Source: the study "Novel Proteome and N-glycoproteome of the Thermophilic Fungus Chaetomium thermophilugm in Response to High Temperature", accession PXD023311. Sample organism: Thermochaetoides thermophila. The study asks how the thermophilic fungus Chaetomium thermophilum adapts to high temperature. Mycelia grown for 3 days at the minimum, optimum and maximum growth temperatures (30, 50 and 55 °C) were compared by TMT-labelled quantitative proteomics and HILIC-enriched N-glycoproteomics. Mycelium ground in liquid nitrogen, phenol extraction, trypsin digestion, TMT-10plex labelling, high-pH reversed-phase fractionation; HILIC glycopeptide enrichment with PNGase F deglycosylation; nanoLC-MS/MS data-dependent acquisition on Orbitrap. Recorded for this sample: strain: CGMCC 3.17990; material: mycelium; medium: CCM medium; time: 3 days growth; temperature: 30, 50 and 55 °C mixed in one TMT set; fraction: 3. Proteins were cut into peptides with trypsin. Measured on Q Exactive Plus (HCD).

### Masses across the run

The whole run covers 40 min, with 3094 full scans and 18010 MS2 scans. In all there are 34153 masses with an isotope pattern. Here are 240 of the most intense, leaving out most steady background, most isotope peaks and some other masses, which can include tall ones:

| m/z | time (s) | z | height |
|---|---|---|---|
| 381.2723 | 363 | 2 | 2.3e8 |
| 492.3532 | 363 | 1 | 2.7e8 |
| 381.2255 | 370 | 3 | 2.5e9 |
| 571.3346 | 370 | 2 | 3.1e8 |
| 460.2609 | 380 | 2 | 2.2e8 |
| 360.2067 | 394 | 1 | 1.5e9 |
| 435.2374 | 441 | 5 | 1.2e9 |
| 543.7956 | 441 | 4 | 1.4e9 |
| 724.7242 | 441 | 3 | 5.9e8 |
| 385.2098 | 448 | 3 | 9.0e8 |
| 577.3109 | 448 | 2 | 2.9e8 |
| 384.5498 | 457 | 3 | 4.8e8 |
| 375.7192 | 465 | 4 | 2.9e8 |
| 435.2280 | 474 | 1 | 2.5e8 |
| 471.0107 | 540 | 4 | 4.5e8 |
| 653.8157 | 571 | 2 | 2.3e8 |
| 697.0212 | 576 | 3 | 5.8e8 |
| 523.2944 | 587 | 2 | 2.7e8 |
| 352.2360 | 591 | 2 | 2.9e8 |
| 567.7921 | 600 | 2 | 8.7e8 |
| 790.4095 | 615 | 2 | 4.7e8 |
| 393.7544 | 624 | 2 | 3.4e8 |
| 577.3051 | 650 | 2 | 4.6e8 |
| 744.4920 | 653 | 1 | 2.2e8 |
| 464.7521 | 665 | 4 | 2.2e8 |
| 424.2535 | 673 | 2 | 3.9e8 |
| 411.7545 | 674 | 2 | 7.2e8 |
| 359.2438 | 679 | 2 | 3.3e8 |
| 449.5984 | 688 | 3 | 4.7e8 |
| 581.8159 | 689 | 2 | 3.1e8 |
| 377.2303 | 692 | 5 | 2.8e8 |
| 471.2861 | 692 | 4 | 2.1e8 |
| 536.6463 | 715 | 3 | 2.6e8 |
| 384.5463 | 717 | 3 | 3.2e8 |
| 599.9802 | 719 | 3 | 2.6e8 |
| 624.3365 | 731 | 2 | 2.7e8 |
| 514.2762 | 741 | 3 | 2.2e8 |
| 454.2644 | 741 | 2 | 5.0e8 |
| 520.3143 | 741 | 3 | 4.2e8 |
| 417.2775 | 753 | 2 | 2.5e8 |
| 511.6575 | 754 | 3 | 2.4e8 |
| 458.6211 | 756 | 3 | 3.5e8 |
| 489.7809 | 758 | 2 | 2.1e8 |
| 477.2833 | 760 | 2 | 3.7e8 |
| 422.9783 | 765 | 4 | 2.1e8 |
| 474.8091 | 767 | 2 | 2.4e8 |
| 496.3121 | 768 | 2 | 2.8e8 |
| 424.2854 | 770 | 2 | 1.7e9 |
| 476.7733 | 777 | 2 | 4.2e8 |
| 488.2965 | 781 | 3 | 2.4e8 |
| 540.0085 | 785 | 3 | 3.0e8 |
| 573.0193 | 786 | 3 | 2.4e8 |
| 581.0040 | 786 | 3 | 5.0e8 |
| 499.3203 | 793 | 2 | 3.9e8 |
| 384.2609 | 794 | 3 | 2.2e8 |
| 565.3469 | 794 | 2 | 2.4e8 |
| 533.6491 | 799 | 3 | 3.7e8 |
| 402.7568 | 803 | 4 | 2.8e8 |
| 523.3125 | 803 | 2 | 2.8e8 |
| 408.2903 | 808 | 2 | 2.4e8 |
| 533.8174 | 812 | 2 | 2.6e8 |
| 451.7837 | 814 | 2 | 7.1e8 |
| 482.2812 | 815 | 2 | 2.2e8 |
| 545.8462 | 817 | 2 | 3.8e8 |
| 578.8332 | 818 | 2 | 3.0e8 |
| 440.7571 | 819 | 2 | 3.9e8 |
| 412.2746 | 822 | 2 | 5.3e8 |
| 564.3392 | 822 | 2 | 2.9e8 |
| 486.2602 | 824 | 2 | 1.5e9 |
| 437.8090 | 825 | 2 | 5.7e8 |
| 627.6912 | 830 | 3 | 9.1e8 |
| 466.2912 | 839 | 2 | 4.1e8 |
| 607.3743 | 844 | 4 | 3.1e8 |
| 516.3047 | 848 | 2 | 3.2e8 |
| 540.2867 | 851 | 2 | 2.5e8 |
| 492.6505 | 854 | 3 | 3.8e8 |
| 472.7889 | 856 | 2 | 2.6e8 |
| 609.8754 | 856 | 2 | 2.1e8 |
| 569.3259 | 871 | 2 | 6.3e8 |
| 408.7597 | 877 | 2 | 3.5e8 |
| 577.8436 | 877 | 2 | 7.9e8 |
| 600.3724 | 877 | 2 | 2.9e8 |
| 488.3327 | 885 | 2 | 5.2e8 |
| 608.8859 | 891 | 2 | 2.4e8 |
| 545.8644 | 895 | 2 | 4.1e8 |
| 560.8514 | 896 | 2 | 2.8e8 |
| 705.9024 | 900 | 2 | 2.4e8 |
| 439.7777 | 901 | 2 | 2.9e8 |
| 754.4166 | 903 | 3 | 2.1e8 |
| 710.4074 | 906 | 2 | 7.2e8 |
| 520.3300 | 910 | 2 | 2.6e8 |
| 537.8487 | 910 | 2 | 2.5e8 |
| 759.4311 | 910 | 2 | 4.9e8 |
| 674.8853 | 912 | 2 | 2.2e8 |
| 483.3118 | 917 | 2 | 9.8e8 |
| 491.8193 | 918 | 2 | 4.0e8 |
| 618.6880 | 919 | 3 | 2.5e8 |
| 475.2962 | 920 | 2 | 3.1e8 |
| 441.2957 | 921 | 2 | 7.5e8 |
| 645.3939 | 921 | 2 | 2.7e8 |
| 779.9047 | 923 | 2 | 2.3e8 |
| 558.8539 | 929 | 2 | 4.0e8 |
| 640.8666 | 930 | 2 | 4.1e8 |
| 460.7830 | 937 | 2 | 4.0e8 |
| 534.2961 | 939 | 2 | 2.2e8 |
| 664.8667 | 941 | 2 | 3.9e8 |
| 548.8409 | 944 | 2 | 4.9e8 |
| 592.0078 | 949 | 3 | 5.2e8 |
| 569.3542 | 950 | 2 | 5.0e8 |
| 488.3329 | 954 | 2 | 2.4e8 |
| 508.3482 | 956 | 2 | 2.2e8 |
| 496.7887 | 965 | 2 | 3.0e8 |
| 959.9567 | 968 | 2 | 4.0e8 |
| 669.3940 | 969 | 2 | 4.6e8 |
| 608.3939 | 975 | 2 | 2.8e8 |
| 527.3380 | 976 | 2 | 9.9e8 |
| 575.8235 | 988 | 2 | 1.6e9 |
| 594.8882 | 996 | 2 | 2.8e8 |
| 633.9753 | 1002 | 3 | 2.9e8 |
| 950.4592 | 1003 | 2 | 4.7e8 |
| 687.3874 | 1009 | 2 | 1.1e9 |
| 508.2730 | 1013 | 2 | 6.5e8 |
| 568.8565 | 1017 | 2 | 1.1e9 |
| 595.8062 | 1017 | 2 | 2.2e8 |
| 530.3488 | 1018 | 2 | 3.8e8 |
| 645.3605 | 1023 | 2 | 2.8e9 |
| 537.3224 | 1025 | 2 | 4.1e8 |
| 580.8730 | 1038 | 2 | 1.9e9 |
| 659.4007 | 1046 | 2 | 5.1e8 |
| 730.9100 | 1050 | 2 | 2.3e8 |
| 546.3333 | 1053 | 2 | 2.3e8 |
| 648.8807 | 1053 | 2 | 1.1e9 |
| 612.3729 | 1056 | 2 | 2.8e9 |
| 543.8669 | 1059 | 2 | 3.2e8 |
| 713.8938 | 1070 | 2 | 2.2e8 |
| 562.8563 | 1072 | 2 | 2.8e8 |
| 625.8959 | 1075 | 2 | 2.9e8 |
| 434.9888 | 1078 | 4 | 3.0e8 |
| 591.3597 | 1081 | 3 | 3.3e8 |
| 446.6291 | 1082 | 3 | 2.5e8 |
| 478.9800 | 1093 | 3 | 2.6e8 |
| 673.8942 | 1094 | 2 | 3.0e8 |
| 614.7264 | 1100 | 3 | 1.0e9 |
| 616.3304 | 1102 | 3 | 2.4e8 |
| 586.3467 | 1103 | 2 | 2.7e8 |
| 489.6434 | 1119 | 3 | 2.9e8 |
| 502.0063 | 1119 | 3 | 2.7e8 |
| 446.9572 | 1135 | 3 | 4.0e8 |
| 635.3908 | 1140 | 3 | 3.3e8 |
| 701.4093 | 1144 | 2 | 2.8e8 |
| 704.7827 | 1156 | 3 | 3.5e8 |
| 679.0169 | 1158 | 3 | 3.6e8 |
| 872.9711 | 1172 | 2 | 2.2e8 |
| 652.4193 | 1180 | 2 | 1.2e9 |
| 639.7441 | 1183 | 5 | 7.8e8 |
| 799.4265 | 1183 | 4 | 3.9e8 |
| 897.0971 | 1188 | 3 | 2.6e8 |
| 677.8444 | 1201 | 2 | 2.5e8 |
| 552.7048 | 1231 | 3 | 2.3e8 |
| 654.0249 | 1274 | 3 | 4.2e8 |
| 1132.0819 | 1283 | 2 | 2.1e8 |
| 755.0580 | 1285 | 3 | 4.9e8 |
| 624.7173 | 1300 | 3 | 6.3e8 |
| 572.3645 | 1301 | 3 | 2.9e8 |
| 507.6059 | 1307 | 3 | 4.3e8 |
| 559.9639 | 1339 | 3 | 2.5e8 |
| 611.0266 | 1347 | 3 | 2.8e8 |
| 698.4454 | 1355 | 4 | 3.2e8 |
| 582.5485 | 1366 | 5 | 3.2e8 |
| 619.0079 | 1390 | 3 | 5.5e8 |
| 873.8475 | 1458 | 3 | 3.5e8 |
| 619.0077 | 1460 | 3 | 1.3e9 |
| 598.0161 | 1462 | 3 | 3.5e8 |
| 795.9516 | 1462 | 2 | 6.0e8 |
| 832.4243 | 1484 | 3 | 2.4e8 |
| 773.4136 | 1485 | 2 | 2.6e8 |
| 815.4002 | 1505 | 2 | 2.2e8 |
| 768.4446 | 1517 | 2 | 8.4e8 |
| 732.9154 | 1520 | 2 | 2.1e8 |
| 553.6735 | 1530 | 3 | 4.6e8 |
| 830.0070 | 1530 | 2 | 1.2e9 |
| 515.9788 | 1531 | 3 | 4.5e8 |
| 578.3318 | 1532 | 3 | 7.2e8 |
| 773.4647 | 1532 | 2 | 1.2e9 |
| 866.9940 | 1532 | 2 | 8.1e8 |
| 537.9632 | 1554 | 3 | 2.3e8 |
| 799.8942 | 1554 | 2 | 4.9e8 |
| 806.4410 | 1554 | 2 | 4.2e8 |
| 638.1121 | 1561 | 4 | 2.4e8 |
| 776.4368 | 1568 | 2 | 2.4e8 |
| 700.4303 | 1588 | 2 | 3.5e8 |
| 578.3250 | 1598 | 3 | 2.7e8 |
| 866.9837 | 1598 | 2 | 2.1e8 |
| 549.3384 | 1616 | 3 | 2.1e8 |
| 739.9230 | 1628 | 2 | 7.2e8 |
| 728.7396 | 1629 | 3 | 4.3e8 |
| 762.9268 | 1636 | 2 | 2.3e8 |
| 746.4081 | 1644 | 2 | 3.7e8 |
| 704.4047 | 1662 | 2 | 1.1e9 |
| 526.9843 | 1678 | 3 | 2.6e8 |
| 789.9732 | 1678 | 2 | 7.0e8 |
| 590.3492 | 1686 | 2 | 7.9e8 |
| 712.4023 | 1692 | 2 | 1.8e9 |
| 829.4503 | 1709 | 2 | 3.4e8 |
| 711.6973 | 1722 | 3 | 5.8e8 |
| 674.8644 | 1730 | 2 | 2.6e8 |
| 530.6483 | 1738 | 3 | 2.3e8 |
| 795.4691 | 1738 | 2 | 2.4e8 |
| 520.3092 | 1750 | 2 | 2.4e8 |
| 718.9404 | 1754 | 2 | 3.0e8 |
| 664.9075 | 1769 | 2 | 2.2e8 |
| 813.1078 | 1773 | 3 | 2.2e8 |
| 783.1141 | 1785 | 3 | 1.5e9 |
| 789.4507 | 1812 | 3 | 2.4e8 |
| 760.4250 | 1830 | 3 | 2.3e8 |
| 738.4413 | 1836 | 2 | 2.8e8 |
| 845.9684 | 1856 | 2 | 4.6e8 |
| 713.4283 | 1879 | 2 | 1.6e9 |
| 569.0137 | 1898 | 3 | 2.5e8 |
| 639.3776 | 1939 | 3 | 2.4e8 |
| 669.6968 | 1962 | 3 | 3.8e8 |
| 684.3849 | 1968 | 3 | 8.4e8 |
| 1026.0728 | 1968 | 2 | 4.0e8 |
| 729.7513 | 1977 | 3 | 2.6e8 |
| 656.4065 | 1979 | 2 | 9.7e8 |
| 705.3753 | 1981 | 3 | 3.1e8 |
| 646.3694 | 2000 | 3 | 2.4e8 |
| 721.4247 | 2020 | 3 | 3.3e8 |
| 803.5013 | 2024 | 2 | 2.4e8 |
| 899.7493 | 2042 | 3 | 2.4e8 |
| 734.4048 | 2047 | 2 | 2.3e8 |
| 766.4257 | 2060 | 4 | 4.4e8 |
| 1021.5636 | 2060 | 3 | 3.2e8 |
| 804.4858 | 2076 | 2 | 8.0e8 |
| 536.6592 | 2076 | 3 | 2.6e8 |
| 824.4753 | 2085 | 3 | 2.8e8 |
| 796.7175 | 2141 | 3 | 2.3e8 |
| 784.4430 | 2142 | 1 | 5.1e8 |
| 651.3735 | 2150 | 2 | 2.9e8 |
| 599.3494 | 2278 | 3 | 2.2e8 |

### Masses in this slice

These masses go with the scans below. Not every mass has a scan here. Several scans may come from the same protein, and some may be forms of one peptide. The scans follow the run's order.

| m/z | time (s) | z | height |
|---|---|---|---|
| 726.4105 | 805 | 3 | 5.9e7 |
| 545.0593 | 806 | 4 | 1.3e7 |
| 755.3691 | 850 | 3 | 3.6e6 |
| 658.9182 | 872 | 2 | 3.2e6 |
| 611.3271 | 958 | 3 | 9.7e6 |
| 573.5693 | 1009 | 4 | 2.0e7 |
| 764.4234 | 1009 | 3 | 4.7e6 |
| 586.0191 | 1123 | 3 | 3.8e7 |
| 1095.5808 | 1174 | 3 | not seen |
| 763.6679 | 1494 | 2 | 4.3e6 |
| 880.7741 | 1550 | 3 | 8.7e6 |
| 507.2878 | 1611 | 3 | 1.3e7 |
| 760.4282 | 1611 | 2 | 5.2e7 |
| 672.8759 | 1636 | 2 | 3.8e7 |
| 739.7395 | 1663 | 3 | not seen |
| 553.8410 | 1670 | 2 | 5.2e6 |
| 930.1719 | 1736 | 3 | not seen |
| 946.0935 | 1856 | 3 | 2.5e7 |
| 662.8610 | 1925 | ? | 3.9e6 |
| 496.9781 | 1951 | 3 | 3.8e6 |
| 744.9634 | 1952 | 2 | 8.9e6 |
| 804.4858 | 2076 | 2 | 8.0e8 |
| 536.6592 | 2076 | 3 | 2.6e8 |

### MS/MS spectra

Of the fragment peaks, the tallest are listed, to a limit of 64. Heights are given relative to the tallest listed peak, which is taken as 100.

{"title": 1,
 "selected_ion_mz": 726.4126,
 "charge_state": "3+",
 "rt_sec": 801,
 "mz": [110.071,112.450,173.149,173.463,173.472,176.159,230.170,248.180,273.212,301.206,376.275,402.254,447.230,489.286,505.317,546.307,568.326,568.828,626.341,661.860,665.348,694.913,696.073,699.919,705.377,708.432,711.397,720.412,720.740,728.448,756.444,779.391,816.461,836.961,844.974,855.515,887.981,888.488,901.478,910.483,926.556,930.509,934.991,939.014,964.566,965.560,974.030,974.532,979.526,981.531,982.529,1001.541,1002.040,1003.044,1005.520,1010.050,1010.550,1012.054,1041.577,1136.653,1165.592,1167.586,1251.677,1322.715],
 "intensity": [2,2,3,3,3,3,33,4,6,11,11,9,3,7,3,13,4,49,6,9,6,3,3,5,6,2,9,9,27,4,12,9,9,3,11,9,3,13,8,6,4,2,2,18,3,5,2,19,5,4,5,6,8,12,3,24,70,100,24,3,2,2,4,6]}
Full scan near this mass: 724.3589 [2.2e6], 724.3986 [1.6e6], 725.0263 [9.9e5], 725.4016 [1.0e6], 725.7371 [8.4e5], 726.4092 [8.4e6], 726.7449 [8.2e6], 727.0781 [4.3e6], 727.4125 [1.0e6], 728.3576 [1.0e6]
Suggested sequence: (+229.16)-ATSGPIVADK(+229.16)NC(+57.02)EK(+229.16)
Probability: 99%
Source protein: proteasome endopeptidase complex (CTHT_0054640, G0SBS7, Chaetomium thermophilum)
Annotated peaks: 230.170 is cleaved tag, 273.212 is a1, 301.206 is b1, 376.275 is y1, 402.254 is b2, 489.286 is b3, 505.317 is y2, 546.307 is b4, 568.828 is y5 2+, 626.341 is y6 2+, 661.860 is y7 2+, 665.348 is y3, 699.919 is b10 2+, 711.397 is y8 2+, 720.412 is precursor-H2O 3+, 720.740 is precursor-NH3 3+, 728.448 is a6, 756.444 is b6, 779.391 is y4, 816.461 is y10 2+, 836.961 is b12 2+, 844.974 is y11 2+, 855.515 is b7, 888.488 is y12 2+, 901.478 is b13 2+, 926.556 is b8, 939.014 is y13 2+, 1041.577 is b9, 1136.653 is y5, 1251.677 is y6, 1322.715 is y7

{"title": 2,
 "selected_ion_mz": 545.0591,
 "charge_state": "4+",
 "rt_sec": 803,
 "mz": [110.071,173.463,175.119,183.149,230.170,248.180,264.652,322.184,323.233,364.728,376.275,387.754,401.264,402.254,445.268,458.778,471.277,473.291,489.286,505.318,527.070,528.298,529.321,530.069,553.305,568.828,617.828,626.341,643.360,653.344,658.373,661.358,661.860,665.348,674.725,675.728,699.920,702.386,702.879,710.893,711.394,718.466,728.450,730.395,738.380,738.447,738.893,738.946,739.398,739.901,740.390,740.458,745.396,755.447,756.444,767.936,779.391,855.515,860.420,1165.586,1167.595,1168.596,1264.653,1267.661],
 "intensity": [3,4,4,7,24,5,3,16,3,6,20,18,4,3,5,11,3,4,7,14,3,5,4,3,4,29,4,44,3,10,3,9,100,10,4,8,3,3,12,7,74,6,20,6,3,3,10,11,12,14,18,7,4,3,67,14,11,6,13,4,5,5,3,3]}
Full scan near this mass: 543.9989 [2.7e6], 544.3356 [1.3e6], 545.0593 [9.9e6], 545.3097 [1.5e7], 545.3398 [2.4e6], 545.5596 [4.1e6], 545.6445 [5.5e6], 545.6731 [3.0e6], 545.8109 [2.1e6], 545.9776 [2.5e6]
Same neutral mass as scan 1, at another charge and at about the same time. The peaks in common include that scan's y1, y2, y3, y4, y5 2+, y6 2+, y7 2+ and y8 2+.
Suggested sequence: (+229.16)-ATSGPIVADK(+229.16)NC(+57.02)EK(+229.16)
Probability: 99%
Source protein: proteasome endopeptidase complex (CTHT_0054640, G0SBS7, Chaetomium thermophilum)
Annotated peaks: 230.170 is cleaved tag, 376.275 is y1, 402.254 is b2, 471.277 is b3-H2O, 473.291 is int(DK(+229.16)), 489.286 is b3, 505.318 is y2, 528.298 is b4-H2O, 568.828 is y5 2+, 617.828 is y6-NH3 2+, 626.341 is y6 2+, 643.360 is b5, 653.344 is y7-NH3 2+, 658.373 is int(ADK(+229.16)N), 661.860 is y7 2+, 665.348 is y3, 699.920 is b10 2+, 702.386 is y8-H2O 2+, 702.879 is y8-NH3 2+, 711.394 is y8 2+, 728.450 is a6, 756.444 is b6, 767.936 is y9 2+, 779.391 is y4, 855.515 is b7

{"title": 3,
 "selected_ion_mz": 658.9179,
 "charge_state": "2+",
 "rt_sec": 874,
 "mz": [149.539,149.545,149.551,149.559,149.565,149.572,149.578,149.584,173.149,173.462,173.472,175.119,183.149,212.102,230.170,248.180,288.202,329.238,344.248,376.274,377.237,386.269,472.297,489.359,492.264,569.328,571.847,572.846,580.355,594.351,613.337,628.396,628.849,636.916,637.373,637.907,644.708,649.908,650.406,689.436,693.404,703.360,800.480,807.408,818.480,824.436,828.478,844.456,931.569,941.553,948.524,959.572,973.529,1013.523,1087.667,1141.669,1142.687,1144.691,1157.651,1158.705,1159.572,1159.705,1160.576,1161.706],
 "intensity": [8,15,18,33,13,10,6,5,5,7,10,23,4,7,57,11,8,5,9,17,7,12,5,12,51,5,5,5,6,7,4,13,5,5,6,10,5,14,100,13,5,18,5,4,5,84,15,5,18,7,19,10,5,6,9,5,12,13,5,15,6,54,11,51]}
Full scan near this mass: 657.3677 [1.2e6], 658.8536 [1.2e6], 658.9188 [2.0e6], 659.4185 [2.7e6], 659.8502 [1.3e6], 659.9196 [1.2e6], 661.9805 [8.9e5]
Suggested sequence: (+229.16)-RLEAELK(+229.16)
Probability: 50%
Source protein: Uncharacterized protein (CTHT_0063810, G0SEH9, Chaetomium thermophilum), if the peptide is right
Annotated peaks: 230.170 is cleaved tag, 376.274 is y1, 386.269 is b1, 489.359 is y2, 628.396 is b3, 649.908 is precursor-H2O 2+, 650.406 is precursor-NH3 2+, 689.436 is y4, 800.480 is y5-H2O, 818.480 is y5, 828.478 is b5, 931.569 is y6, 941.553 is b6

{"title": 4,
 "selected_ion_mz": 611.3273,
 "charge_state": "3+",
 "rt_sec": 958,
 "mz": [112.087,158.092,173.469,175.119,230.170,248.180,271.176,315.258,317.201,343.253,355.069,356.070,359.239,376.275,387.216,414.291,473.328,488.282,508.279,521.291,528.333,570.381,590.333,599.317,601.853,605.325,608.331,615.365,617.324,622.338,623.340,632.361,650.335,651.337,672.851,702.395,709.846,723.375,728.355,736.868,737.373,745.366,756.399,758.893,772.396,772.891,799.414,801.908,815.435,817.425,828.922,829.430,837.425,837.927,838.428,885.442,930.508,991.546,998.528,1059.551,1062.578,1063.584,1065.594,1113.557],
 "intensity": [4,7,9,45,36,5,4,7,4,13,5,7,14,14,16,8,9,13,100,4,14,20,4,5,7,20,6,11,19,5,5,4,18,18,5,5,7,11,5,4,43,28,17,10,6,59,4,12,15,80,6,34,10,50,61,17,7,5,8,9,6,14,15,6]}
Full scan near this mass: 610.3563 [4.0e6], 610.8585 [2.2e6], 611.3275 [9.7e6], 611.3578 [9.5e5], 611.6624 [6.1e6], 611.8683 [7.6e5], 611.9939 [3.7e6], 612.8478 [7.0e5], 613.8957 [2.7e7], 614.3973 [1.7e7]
Suggested sequence: (+229.16)-LANSSDLEREEAIR
Probability: 99%
Source protein: Uncharacterized protein (CTHT_0063810, G0SEH9, Chaetomium thermophilum)
Annotated peaks: 112.087 is immonium R-NH3, 158.092 is y1-NH3, 175.119 is y1, 230.170 is cleaved tag, 271.176 is y2-NH3, 315.258 is a1, 343.253 is b1, 359.239 is y3, 387.216 is y6 2+, 414.291 is b2, 488.282 is y4, 508.279 is y8 2+, 528.333 is b3, 599.317 is y5-H2O, 605.325 is precursor-H2O 3+, 608.331 is b9 2+, 615.365 is b4, 617.324 is y5, 672.851 is b10 2+, 702.395 is b5, 709.846 is y12 2+, 737.373 is b11 2+, 745.366 is y13 2+, 756.399 is y6-NH3, 772.891 is b12 2+, 799.414 is b6-H2O, 817.425 is b6, 829.430 is b13 2+, 885.442 is y7-NH3, 930.508 is b7, 998.528 is y8-NH3, 1059.551 is b8, 1113.557 is y9-NH3

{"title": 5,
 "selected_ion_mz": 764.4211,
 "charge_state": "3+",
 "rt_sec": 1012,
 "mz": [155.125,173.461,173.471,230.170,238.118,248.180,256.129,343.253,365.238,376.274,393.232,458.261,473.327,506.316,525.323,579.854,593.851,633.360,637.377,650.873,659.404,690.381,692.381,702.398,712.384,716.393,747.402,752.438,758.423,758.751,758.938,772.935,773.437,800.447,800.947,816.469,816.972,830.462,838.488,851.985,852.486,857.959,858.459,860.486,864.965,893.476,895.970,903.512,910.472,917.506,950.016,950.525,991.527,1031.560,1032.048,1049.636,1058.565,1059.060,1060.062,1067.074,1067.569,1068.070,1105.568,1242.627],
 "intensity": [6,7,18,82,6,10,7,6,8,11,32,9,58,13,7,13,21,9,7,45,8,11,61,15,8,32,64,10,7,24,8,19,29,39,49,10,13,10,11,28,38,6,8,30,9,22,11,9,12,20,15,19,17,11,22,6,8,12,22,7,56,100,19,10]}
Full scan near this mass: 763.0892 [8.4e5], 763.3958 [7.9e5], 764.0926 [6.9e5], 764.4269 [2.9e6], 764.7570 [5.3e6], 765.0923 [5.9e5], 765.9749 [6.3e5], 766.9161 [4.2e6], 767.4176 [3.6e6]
Suggested sequence: (+229.16)-YIADK(+229.16)HNMLGGC(+57.02)PK(+229.16)
Probability: 99%
Source protein: Glutathione S-transferase class-mu 26 kDa isozyme (P08515, Schistosoma japonicum)
Annotated peaks: 230.170 is cleaved tag, 365.238 is a1, 376.274 is y1, 393.232 is b1, 473.327 is y2, 506.316 is b2, 525.323 is b5 2+, 593.851 is b6 2+, 633.360 is y3, 650.873 is b7 2+, 690.381 is y4, 692.381 is b4, 716.393 is b8 2+, 747.402 is y5, 758.423 is precursor-H2O 3+, 758.751 is precursor-NH3 3+, 772.935 is b9 2+, 773.437 is b9 2+ M+1, 800.447 is y10 2+, 800.947 is y10 2+ M+1, 857.959 is y11 2+, 858.459 is y11 2+ M+1, 860.486 is y6, 893.476 is y12 2+, 950.016 is y13 2+, 950.525 is y13 2+ M+1, 991.527 is y7, 1049.636 is b5, 1105.568 is y8, 1242.627 is y9

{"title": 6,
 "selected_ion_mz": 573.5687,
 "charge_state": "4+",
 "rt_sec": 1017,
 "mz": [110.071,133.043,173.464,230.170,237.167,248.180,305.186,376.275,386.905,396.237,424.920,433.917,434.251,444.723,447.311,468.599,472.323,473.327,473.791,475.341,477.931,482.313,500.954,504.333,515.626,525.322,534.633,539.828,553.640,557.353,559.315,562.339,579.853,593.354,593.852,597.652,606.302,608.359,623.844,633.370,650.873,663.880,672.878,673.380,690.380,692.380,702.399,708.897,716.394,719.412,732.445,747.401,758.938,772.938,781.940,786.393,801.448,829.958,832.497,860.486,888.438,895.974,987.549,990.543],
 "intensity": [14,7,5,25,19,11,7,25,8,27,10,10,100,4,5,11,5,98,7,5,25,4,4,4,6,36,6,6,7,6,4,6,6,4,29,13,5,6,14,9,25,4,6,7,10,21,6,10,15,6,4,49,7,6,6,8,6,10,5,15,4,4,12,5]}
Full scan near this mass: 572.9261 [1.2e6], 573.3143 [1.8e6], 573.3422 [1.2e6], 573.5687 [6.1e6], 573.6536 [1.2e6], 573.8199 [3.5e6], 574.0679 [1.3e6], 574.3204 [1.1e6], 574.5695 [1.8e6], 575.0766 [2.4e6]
Same neutral mass as scan 5, at another charge and at about the same time. The peaks in common include scan 5's b7 2+, b8 2+, b9 2+, y1, y2, y4, y5 and y6.
Suggested sequence: (+229.16)-YIADK(+229.16)HNMLGGC(+57.02)PK(+229.16)
Probability: 99%
Source protein: Glutathione S-transferase class-mu 26 kDa isozyme (P08515, Schistosoma japonicum)
Annotated peaks: 110.071 is immonium H, 133.043 is immonium C(cam), 230.170 is cleaved tag, 237.167 is y2 2+, 376.275 is y1, 396.237 is b6 3+, 434.251 is b7 3+, 473.327 is y2, 477.931 is b8 3+, 515.626 is b9 3+, 525.322 is b5 2+, 534.633 is b10 3+, 553.640 is b11 3+, 593.852 is b6 2+, 650.873 is b7 2+, 690.380 is y4, 692.380 is b4, 716.394 is b8 2+, 747.401 is y5, 772.938 is b9 2+, 801.448 is b10 2+, 829.958 is b11 2+, 860.486 is y6

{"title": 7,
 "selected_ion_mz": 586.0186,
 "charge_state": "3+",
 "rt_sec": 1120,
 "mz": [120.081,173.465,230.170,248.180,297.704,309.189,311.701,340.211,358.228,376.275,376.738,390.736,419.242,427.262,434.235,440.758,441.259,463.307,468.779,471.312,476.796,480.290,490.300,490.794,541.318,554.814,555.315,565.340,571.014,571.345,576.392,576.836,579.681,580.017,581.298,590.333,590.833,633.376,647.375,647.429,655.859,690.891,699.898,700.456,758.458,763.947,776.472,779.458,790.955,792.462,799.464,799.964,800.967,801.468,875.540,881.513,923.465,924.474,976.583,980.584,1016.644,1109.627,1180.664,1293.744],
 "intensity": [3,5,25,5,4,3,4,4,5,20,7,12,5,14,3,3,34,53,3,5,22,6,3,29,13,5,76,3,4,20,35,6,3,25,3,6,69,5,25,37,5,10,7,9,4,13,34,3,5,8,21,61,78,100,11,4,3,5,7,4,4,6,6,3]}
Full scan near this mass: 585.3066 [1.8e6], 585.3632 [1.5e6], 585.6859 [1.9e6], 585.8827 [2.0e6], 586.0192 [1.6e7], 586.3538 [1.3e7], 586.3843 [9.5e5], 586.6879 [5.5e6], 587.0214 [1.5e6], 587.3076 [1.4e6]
Suggested sequence: no confident match

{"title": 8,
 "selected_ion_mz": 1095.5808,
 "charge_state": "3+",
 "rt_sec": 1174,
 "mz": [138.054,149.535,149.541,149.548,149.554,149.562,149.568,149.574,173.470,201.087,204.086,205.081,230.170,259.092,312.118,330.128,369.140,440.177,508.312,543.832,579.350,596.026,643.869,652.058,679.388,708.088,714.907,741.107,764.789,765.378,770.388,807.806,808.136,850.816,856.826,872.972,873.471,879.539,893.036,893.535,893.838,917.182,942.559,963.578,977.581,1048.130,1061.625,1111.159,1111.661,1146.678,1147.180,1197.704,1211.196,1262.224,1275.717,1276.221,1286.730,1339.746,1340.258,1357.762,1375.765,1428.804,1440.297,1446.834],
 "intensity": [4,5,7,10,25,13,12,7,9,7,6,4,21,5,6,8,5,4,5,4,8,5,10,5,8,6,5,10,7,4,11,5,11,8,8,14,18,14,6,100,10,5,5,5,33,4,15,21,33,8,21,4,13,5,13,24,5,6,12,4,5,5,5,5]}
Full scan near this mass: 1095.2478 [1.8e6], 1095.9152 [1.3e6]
Suggested sequence: none found

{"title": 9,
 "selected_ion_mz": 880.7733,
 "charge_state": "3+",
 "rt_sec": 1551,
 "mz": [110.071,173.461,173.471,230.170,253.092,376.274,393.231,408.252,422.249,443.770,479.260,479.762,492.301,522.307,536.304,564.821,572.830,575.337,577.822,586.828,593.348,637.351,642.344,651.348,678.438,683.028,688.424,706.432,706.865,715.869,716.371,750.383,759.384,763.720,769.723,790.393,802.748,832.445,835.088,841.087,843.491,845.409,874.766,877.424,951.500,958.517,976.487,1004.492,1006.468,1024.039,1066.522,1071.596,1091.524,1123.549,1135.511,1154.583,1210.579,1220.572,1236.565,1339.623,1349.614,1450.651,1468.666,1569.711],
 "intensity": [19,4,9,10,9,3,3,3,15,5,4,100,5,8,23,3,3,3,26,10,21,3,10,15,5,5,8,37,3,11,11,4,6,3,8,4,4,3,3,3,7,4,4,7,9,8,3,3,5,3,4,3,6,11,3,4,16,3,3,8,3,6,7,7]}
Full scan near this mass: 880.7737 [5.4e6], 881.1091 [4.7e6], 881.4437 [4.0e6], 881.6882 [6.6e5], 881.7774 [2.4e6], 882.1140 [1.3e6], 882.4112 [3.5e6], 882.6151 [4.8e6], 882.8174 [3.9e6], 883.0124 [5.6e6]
Suggested sequence: (+229.16)-YVTIHDLTEESGDK(+229.16)MEVDT
Probability: 99%
Source protein: proteasome endopeptidase complex (CTHT_0054640, G0SBS7, Chaetomium thermophilum)
Annotated peaks: 110.071 is immonium H, 230.170 is cleaved tag, 253.092 is int(HD), 393.231 is b1, 422.249 is b5 2+, 479.260 is int(IHDL), 479.762 is b6 2+, 492.301 is b2, 536.304 is b7 2+, 575.337 is b3-H2O, 577.822 is b8-H2O 2+, 586.828 is b8 2+, 593.348 is b3, 642.344 is b9-H2O 2+, 651.348 is b9 2+, 678.438 is a4, 688.424 is b4-H2O, 706.432 is b4, 706.865 is b10-H2O 2+, 715.869 is b10 2+, 716.371 is b10 2+ M+1, 750.383 is b11-H2O 2+, 759.384 is b11 2+, 843.491 is b5, 845.409 is b13 2+, 874.766 is precursor-H2O 3+, 951.500 is y6, 958.517 is b6, 1024.039 is b14 2+, 1066.522 is y7, 1071.596 is b7, 1123.549 is y8, 1210.579 is y9, 1339.623 is y10, 1450.651 is y11-H2O, 1468.666 is y11, 1569.711 is y12

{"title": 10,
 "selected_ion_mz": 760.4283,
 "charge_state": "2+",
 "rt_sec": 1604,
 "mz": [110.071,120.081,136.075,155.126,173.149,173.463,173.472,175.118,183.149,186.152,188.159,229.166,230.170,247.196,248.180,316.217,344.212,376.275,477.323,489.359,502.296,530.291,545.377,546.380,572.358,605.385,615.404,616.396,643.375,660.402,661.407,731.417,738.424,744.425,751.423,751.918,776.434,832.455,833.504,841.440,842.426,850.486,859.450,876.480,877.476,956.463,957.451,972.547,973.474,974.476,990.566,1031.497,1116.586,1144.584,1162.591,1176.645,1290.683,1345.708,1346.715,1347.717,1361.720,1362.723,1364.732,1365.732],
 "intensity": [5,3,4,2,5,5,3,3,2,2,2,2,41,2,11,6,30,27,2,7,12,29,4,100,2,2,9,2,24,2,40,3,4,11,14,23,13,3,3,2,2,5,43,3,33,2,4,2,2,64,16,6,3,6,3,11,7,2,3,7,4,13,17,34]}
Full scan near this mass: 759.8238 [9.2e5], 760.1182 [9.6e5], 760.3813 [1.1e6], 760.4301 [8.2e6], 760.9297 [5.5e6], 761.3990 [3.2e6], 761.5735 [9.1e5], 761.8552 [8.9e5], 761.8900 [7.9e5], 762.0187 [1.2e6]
Suggested sequence: (+229.16)-NWLTDN(+0.98)GLK(+229.16)
Probability: 99%
Source protein: Phosphoribosylaminoimidazole-succinocarboxamide synthase (CTHT_0064510, G0SEP7, Chaetomium thermophilum)
Annotated peaks: 230.170 is cleaved tag, 316.217 is a1, 344.212 is b1, 376.275 is y1, 489.359 is y2, 502.296 is a2, 530.291 is b2, 546.380 is y3, 643.375 is b3, 661.407 is y4, 744.425 is b4, 751.423 is precursor-H2O 2+, 751.918 is precursor-NH3 2+, 776.434 is y5, 841.440 is b5-H2O, 842.426 is b5-NH3, 859.450 is b5, 877.476 is y6, 956.463 is b6-H2O, 957.451 is b6-NH3, 972.547 is y7-H2O, 974.476 is b6, 990.566 is y7, 1031.497 is b7, 1116.586 is a8, 1144.584 is b8, 1176.645 is y8

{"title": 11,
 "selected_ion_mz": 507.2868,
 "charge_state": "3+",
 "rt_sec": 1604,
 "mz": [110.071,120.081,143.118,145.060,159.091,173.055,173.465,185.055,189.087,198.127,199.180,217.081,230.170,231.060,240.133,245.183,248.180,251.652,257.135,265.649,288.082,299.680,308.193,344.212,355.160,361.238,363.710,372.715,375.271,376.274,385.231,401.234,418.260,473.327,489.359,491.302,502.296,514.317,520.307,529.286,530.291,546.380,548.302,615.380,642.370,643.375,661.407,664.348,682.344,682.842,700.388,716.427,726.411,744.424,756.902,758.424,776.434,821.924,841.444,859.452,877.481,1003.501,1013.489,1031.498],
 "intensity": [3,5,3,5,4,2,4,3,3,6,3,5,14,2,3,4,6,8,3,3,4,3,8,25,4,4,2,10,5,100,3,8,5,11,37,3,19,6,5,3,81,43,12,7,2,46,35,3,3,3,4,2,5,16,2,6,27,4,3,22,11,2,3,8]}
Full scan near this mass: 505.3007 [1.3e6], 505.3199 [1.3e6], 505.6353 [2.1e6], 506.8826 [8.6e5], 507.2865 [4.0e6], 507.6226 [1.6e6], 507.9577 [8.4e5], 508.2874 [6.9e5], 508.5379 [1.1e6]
Same neutral mass as scan 10, in a different charge state and at about the same time. Shared peaks include that scan's b5, b7, y1, y2, y3, y4, y5 and y6.
Suggested sequence: (+229.16)-NWLTDN(+0.98)GLK(+229.16)
Probability: 99%
Source protein: Phosphoribosylaminoimidazole-succinocarboxamide synthase (CTHT_0064510, G0SEP7, Chaetomium thermophilum)
Annotated peaks: 145.060 is int(N(+0.98)G-CO), 159.091 is immonium W, 173.055 is int(N(+0.98)G), 189.087 is int(TD-CO), 217.081 is int(TD), 230.170 is cleaved tag, 231.060 is int(DN(+0.98)), 245.183 is y2 2+, 288.082 is int(DN(+0.98)G), 344.212 is b1, 376.274 is y1, 489.359 is y2, 502.296 is a2, 530.291 is b2, 546.380 is y3, 615.380 is a3, 643.375 is b3, 661.407 is y4, 716.427 is a4, 726.411 is b4-H2O, 744.424 is b4, 758.424 is y5-H2O, 776.434 is y5, 841.444 is b5-H2O, 859.452 is b5, 877.481 is y6, 1003.501 is a7, 1013.489 is b7-H2O, 1031.498 is b7

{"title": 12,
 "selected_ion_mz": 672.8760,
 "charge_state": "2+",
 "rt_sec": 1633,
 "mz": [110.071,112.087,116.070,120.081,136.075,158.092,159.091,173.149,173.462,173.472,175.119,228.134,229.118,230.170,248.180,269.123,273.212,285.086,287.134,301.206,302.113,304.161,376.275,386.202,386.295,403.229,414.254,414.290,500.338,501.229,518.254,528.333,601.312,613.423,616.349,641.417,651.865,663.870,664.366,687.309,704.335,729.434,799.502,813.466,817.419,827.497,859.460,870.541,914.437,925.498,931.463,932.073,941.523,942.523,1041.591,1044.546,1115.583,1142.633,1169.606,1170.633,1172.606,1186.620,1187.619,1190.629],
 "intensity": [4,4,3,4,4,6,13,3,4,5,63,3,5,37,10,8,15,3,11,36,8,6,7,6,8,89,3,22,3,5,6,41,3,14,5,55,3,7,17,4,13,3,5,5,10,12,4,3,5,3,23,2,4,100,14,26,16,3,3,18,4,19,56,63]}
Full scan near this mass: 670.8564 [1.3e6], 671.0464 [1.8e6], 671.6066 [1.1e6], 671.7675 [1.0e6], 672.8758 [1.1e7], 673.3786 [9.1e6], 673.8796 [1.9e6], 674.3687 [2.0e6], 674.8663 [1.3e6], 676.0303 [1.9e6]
Suggested sequence: (+229.16)-AINIWDVER
Probability: 99%
Source protein: CTLH domain-containing protein (CTHT_0061820, G0SFF1, Chaetomium thermophilum)
Annotated peaks: 112.087 is immonium R-NH3, 158.092 is y1-NH3, 159.091 is immonium W, 175.119 is y1, 228.134 is int(IN), 229.118 is int(VE), 230.170 is cleaved tag, 273.212 is a1, 287.134 is y2-NH3, 301.206 is b1, 302.113 is int(WD), 304.161 is y2, 386.202 is y3-NH3, 386.295 is a2, 403.229 is y3, 414.290 is b2, 500.338 is a3, 501.229 is y4-NH3, 518.254 is y4, 528.333 is b3, 613.423 is a4, 641.417 is b4, 663.870 is precursor-H2O 2+, 664.366 is precursor-NH3 2+, 687.309 is y5-NH3, 704.335 is y5, 799.502 is a5, 817.419 is y6, 827.497 is b5, 914.437 is y7-NH3, 925.498 is b6-NH3, 931.463 is y7, 942.523 is b6, 1041.591 is b7, 1044.546 is y8, 1142.633 is a8, 1170.633 is b8

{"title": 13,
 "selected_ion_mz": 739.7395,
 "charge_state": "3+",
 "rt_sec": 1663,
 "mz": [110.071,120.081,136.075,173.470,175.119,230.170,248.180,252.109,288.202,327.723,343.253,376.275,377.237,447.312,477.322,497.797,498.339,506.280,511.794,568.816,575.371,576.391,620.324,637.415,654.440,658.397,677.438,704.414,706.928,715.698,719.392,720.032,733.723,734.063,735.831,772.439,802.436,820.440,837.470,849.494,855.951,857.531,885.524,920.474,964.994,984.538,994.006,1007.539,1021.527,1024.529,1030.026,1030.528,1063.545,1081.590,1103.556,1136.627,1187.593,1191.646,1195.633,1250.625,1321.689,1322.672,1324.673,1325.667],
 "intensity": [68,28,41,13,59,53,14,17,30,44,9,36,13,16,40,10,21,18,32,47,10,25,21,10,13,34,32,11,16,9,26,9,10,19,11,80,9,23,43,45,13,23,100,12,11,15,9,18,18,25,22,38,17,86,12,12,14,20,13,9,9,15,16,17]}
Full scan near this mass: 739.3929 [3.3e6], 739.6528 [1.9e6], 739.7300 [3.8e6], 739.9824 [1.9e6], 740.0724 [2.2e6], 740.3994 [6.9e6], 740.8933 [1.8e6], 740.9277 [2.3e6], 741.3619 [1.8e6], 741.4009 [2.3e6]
Suggested sequence: (+229.16)-ISLDNIHNPFC(+57.02)TVTK(+229.16)
Probability: 99%
Source protein: Insecticidal crystal toxin domain-containing protein (CTHT_0001460, G0RZ25, Chaetomium thermophilum)
Annotated peaks: 110.071 is immonium H, 120.081 is immonium F, 230.170 is cleaved tag, 252.109 is int(HN), 343.253 is b1, 376.275 is y1, 477.322 is y2, 511.794 is b7 2+, 568.816 is b8 2+, 576.391 is y3, 658.397 is b4, 677.438 is y4, 734.063 is precursor-NH3 3+, 772.439 is b5, 820.440 is y5-NH3, 837.470 is y5, 857.531 is a6, 885.524 is b6, 984.538 is y6, 1081.590 is y7, 1136.627 is b8, 1195.633 is y8

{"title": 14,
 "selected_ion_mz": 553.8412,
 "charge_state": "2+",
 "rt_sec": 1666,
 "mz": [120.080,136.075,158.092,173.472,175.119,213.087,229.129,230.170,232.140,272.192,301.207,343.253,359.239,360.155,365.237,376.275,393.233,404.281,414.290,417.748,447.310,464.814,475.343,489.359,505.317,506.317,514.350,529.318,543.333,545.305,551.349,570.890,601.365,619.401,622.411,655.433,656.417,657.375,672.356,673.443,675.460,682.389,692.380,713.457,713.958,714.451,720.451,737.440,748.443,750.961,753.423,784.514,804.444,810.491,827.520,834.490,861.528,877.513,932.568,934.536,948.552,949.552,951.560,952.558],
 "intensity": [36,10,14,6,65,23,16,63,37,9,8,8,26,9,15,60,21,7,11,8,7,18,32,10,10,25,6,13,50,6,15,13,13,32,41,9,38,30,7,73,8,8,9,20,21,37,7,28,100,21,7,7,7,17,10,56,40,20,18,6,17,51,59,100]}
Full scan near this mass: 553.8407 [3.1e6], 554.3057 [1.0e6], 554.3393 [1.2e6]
Suggested sequence: (+229.16)-YLLELAR
Probability: 99%
Source protein: mRNA export factor GLE1 (GLE1, G0S7F3, Chaetomium thermophilum)
Annotated peaks: 136.075 is immonium Y, 158.092 is y1-NH3, 175.119 is y1, 229.129 is y2-NH3, 230.170 is cleaved tag, 359.239 is y3, 365.237 is a1, 393.233 is b1, 506.317 is b2, 601.365 is y5, 619.401 is b3, 714.451 is y6, 720.451 is a4, 748.443 is b4, 861.528 is b5, 932.568 is b6

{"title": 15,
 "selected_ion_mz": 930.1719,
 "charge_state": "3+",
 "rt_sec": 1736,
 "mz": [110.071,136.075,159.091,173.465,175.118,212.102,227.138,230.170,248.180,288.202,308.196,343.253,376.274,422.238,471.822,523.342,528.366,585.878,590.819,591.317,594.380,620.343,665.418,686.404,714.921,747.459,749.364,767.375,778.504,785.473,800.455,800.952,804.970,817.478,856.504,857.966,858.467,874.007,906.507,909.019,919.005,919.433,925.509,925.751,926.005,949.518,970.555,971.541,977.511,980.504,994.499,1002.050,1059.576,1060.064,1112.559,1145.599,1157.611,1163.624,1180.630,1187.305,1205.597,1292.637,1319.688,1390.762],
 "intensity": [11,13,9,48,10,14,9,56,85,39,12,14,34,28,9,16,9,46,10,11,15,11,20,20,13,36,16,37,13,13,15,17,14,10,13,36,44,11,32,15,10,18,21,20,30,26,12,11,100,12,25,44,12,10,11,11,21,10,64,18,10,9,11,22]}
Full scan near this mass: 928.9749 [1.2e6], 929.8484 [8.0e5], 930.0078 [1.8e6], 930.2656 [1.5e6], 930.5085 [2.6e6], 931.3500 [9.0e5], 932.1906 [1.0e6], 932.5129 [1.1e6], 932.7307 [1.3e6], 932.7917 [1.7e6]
Suggested sequence: (+229.16)-GYESTPLPPLNPLPEHIITSDIR
Probability: 90%
Source protein: Annexin (CTHT_0042110, G0SAF7, Chaetomium thermophilum)
Annotated peaks: 110.071 is immonium H, 136.075 is immonium Y, 175.118 is y1, 230.170 is cleaved tag, 288.202 is y2, 308.196 is int(PLP), 422.238 is int(PPLN), 590.819 is y10 2+, 591.317 is y10 2+ M+1, 749.364 is b5-H2O, 767.375 is b5, 800.455 is y7-NH3, 817.478 is y7, 857.966 is y15 2+, 858.467 is y15 2+ M+1, 906.507 is y16 2+, 949.518 is a7, 977.511 is b7, 1180.630 is y10, 1390.762 is y12

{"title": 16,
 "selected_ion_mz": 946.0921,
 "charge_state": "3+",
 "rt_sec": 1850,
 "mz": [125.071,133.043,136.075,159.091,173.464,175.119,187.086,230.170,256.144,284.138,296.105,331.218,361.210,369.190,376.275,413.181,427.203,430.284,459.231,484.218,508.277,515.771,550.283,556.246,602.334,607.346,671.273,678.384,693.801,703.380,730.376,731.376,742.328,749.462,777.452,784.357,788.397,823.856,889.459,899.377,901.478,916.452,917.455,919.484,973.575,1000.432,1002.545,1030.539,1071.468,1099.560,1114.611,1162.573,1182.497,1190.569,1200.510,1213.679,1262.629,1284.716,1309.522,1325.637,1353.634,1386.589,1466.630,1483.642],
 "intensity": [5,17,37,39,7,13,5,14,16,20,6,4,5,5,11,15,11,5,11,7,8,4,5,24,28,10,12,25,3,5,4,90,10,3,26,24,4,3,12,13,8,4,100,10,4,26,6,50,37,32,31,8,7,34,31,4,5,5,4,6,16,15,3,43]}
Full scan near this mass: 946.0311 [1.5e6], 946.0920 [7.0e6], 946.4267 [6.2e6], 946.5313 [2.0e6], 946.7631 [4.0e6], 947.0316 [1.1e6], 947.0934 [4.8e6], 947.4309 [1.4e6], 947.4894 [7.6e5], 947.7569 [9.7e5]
Suggested sequence: (+229.16)-TVGDEWIC(+57.02)YPWEATDIDEHDR
Probability: 99%
Source protein: Xanthine phosphoribosyltransferase-like protein (CTHT_0044900, G0S983, Chaetomium thermophilum)
Annotated peaks: 133.043 is immonium C(cam), 136.075 is immonium Y, 159.091 is immonium W, 175.119 is y1, 230.170 is cleaved tag, 256.144 is int(PW-CO), 284.138 is int(PW), 331.218 is b1, 413.181 is int(PWE), 427.203 is y3, 430.284 is b2, 484.218 is int(PWEA), 556.246 is y4, 602.334 is b4, 671.273 is y5, 693.801 is y11 2+, 703.380 is a5, 731.376 is b5, 742.328 is y12 2+, 784.357 is y6, 823.856 is y13 2+, 889.459 is a6, 899.377 is y7, 917.455 is b6, 1000.432 is y8, 1002.545 is a7, 1030.539 is b7, 1071.468 is y9, 1162.573 is a8, 1182.497 is y10-H2O, 1190.569 is b8, 1200.510 is y10, 1325.637 is a9, 1353.634 is b9, 1386.589 is y11, 1483.642 is y12

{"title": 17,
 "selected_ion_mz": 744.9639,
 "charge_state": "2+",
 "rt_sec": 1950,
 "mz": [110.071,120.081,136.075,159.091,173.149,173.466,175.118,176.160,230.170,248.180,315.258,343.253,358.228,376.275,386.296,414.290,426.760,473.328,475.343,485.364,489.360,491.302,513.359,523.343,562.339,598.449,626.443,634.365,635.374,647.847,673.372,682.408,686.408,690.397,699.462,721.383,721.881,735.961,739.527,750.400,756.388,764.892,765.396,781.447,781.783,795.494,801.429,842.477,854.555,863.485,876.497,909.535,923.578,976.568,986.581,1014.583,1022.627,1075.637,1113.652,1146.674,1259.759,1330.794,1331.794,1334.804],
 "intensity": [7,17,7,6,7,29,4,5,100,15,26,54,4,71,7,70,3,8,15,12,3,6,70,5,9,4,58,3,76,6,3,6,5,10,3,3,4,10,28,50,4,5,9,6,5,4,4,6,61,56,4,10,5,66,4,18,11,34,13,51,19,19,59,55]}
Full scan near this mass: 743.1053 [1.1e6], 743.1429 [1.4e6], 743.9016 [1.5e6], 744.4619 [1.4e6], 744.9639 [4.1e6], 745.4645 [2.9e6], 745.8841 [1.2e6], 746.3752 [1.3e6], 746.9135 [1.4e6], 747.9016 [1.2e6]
Suggested sequence: (+229.16)-LAVLLDC(+57.02)VK(+229.16)
Probability: 99%
Source protein: CTLH domain-containing protein (CTHT_0061820, G0SFF1, Chaetomium thermophilum)
Annotated peaks: 230.170 is cleaved tag, 315.258 is a1, 343.253 is b1, 376.275 is y1, 386.296 is a2, 414.290 is b2, 475.343 is y2, 485.364 is a3, 513.359 is b3, 598.449 is a4, 626.443 is b4, 635.374 is y3, 735.961 is precursor-H2O 2+, 739.527 is b5, 750.400 is y4, 854.555 is b6, 863.485 is y5, 976.568 is y6, 1014.583 is b7, 1075.637 is y7, 1113.652 is b8, 1146.674 is y8

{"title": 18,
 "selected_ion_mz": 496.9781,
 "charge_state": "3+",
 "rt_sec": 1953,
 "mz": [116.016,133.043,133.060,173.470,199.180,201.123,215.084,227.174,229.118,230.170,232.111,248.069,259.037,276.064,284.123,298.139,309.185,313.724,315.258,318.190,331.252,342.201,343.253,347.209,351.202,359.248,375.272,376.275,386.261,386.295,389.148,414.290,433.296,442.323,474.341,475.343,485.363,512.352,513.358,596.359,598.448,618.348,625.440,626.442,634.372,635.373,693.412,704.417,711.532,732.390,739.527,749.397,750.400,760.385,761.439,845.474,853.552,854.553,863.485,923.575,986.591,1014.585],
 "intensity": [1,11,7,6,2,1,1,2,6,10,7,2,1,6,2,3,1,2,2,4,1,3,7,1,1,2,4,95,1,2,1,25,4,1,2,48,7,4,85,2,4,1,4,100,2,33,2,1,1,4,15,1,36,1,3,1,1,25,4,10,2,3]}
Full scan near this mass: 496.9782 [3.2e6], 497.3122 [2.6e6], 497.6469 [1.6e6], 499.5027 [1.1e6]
The same neutral mass as scan 17, in a different charge state and at about the same time. The peaks in common include that scan's b5, b6, b7, y1, y2, y3, y4 and y5.
Suggested sequence: (+229.16)-LAVLLDC(+57.02)VK(+229.16)
Probability: 99%
Source protein: CTLH domain-containing protein (CTHT_0061820, G0SFF1, Chaetomium thermophilum)
Annotated peaks: 133.043 is immonium C(cam), 199.180 is int(LL-CO), 201.123 is int(LD-CO), 227.174 is int(LL), 229.118 is int(LD), 230.170 is cleaved tag, 248.069 is int(DC(+57.02)-CO), 276.064 is int(DC(+57.02)), 315.258 is a1, 318.190 is y3 2+, 342.201 is int(LLD), 343.253 is b1, 359.248 is y1-NH3, 376.275 is y1, 386.295 is a2, 389.148 is int(LDC(+57.02)), 414.290 is b2, 475.343 is y2, 485.363 is a3, 513.358 is b3, 598.448 is a4, 618.348 is y3-NH3, 626.442 is b4, 635.373 is y3, 711.532 is a5, 732.390 is y4-H2O, 739.527 is b5, 750.400 is y4, 845.474 is y5-H2O, 854.553 is b6, 863.485 is y5, 986.591 is a7, 1014.585 is b7

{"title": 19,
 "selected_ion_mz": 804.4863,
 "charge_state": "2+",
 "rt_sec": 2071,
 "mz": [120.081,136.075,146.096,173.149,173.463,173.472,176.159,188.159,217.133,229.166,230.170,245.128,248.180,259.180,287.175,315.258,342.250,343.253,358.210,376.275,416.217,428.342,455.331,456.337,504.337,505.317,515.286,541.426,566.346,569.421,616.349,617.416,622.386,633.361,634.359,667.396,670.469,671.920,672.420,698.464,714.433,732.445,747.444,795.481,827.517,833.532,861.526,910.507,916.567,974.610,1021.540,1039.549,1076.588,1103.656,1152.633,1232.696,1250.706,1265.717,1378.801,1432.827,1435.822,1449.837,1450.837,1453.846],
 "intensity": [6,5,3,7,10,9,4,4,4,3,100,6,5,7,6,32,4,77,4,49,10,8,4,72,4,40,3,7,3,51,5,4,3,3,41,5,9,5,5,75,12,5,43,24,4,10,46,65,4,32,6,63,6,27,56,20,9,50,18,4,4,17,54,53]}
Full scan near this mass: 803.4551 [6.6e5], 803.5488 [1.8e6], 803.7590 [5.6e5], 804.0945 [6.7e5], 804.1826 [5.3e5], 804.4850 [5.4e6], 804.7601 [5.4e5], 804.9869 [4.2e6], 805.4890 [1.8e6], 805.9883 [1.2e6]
Suggested sequence: (+229.16)-LLLEYLEEK(+229.16)
Probability: 99%
Source protein: Glutathione S-transferase class-mu 26 kDa isozyme (P08515, Schistosoma japonicum)
Annotated peaks: 136.075 is immonium Y, 230.170 is cleaved tag, 315.258 is a1, 343.253 is b1, 376.275 is y1, 428.342 is a2, 456.337 is b2, 505.317 is y2, 541.426 is a3, 569.421 is b3, 616.349 is y3-H2O, 633.361 is y8 2+, 634.359 is y3, 670.469 is a4, 698.464 is b4, 747.444 is y4, 795.481 is precursor-H2O 2+, 833.532 is a5, 861.526 is b5, 910.507 is y5, 974.610 is b6, 1021.540 is y6-H2O, 1039.549 is y6, 1103.656 is b7, 1152.633 is y7, 1232.696 is b8, 1265.717 is y8

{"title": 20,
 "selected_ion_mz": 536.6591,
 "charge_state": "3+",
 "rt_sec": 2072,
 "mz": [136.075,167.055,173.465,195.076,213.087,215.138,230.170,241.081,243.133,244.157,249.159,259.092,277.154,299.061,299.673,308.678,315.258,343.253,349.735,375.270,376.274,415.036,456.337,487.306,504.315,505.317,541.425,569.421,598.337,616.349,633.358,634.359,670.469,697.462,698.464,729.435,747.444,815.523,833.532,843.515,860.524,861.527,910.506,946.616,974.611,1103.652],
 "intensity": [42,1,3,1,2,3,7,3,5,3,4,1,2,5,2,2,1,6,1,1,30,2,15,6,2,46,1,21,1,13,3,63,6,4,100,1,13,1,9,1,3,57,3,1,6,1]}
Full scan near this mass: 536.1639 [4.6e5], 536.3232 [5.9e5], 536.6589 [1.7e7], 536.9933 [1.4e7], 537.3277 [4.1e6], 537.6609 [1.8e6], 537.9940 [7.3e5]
Same neutral mass as scan 19, in a different charge state and at about the same time. Shared peaks include that scan's b6, b7, y1, y2, y3, y4, y5 and y8 2+.
Suggested sequence: (+229.16)-LLLEYLEEK(+229.16)
Probability: 99%
Source protein: Glutathione S-transferase class-mu 26 kDa isozyme (P08515, Schistosoma japonicum)
Annotated peaks: 136.075 is immonium Y, 215.138 is int(LE-CO), 230.170 is cleaved tag, 241.081 is int(EE-H2O), 243.133 is int(LE), 244.157 is y2-H2O 2+, 249.159 is int(YL-CO), 259.092 is int(EE), 277.154 is int(YL), 308.678 is y3-H2O 2+, 315.258 is a1, 343.253 is b1, 376.274 is y1, 456.337 is b2, 487.306 is y2-H2O, 505.317 is y2, 541.425 is a3, 569.421 is b3, 616.349 is y3-H2O, 633.358 is y8 2+, 634.359 is y3, 670.469 is a4, 698.464 is b4, 729.435 is y4-H2O, 747.444 is y4, 833.532 is a5, 843.515 is b5-H2O, 861.527 is b5, 910.506 is y5, 946.616 is a6, 974.611 is b6, 1103.652 is b7

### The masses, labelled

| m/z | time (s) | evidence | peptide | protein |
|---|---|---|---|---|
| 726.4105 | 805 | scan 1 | (+229.16)-ATSGPIVADK(+229.16)NC(+57.02)EK(+229.16) | proteasome endopeptidase complex (G0SBS7) |
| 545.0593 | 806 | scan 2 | (+229.16)-ATSGPIVADK(+229.16)NC(+57.02)EK(+229.16) | proteasome endopeptidase complex (G0SBS7) |
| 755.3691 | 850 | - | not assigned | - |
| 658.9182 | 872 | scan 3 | (+229.16)-RLEAELK(+229.16) (uncertain) | Uncharacterized protein (G0SEH9), if the peptide is right |
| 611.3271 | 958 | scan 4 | (+229.16)-LANSSDLEREEAIR | Uncharacterized protein (G0SEH9) |
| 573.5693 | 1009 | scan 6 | (+229.16)-YIADK(+229.16)HNMLGGC(+57.02)PK(+229.16) | Glutathione S-transferase class-mu 26 kDa isozyme (P08515) |
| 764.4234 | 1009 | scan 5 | (+229.16)-YIADK(+229.16)HNMLGGC(+57.02)PK(+229.16) | Glutathione S-transferase class-mu 26 kDa isozyme (P08515) |
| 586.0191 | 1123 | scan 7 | not assigned | - |
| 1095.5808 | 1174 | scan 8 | not assigned | - |
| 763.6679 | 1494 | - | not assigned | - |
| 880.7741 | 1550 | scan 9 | (+229.16)-YVTIHDLTEESGDK(+229.16)MEVDT | proteasome endopeptidase complex (G0SBS7) |
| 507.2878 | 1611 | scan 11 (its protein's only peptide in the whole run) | (+229.16)-NWLTDN(+0.98)GLK(+229.16) | Phosphoribosylaminoimidazole-succinocarboxamide synthase (G0SEP7) (rests on one peptide) |
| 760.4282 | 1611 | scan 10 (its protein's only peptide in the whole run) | (+229.16)-NWLTDN(+0.98)GLK(+229.16) | Phosphoribosylaminoimidazole-succinocarboxamide synthase (G0SEP7) (rests on one peptide) |
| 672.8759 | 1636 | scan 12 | (+229.16)-AINIWDVER | CTLH domain-containing protein (G0SFF1) |
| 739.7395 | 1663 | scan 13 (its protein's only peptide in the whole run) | (+229.16)-ISLDNIHNPFC(+57.02)TVTK(+229.16) | Insecticidal crystal toxin domain-containing protein (G0RZ25) (rests on one peptide) |
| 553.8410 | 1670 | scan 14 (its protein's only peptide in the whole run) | (+229.16)-YLLELAR | GLE1 (rests on one peptide) |
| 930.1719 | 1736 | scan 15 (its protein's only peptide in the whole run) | (+229.16)-GYESTPLPPLNPLPEHIITSDIR | Annexin (G0SAF7) (rests on one peptide) |
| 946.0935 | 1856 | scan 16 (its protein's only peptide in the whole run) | (+229.16)-TVGDEWIC(+57.02)YPWEATDIDEHDR | Xanthine phosphoribosyltransferase-like protein (G0S983) (rests on one peptide) |
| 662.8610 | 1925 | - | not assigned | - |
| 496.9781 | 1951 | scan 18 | (+229.16)-LAVLLDC(+57.02)VK(+229.16) | CTLH domain-containing protein (G0SFF1) |
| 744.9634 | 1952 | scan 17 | (+229.16)-LAVLLDC(+57.02)VK(+229.16) | CTLH domain-containing protein (G0SFF1) |
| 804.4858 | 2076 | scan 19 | (+229.16)-LLLEYLEEK(+229.16) | Glutathione S-transferase class-mu 26 kDa isozyme (P08515) |
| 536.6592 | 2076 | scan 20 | (+229.16)-LLLEYLEEK(+229.16) | Glutathione S-transferase class-mu 26 kDa isozyme (P08515) |

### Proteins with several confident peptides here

- Scans 1, 2 and 9: 2 peptides of proteasome endopeptidase complex (CTHT_0054640, G0SBS7, Chaetomium thermophilum). These scans cover residues 49-62 and 254-272 of its 272 residues.
- Scans 5, 6, 19 and 20: 2 peptides of Glutathione S-transferase class-mu 26 kDa isozyme (P08515, Schistosoma japonicum). These scans cover residues 19-27 and 74-87 of its 218 residues.
- Scans 12, 17 and 18: 2 peptides of CTLH domain-containing protein (CTHT_0061820, G0SFF1, Chaetomium thermophilum). These scans cover residues 425-433 and 505-513 of its 797 residues.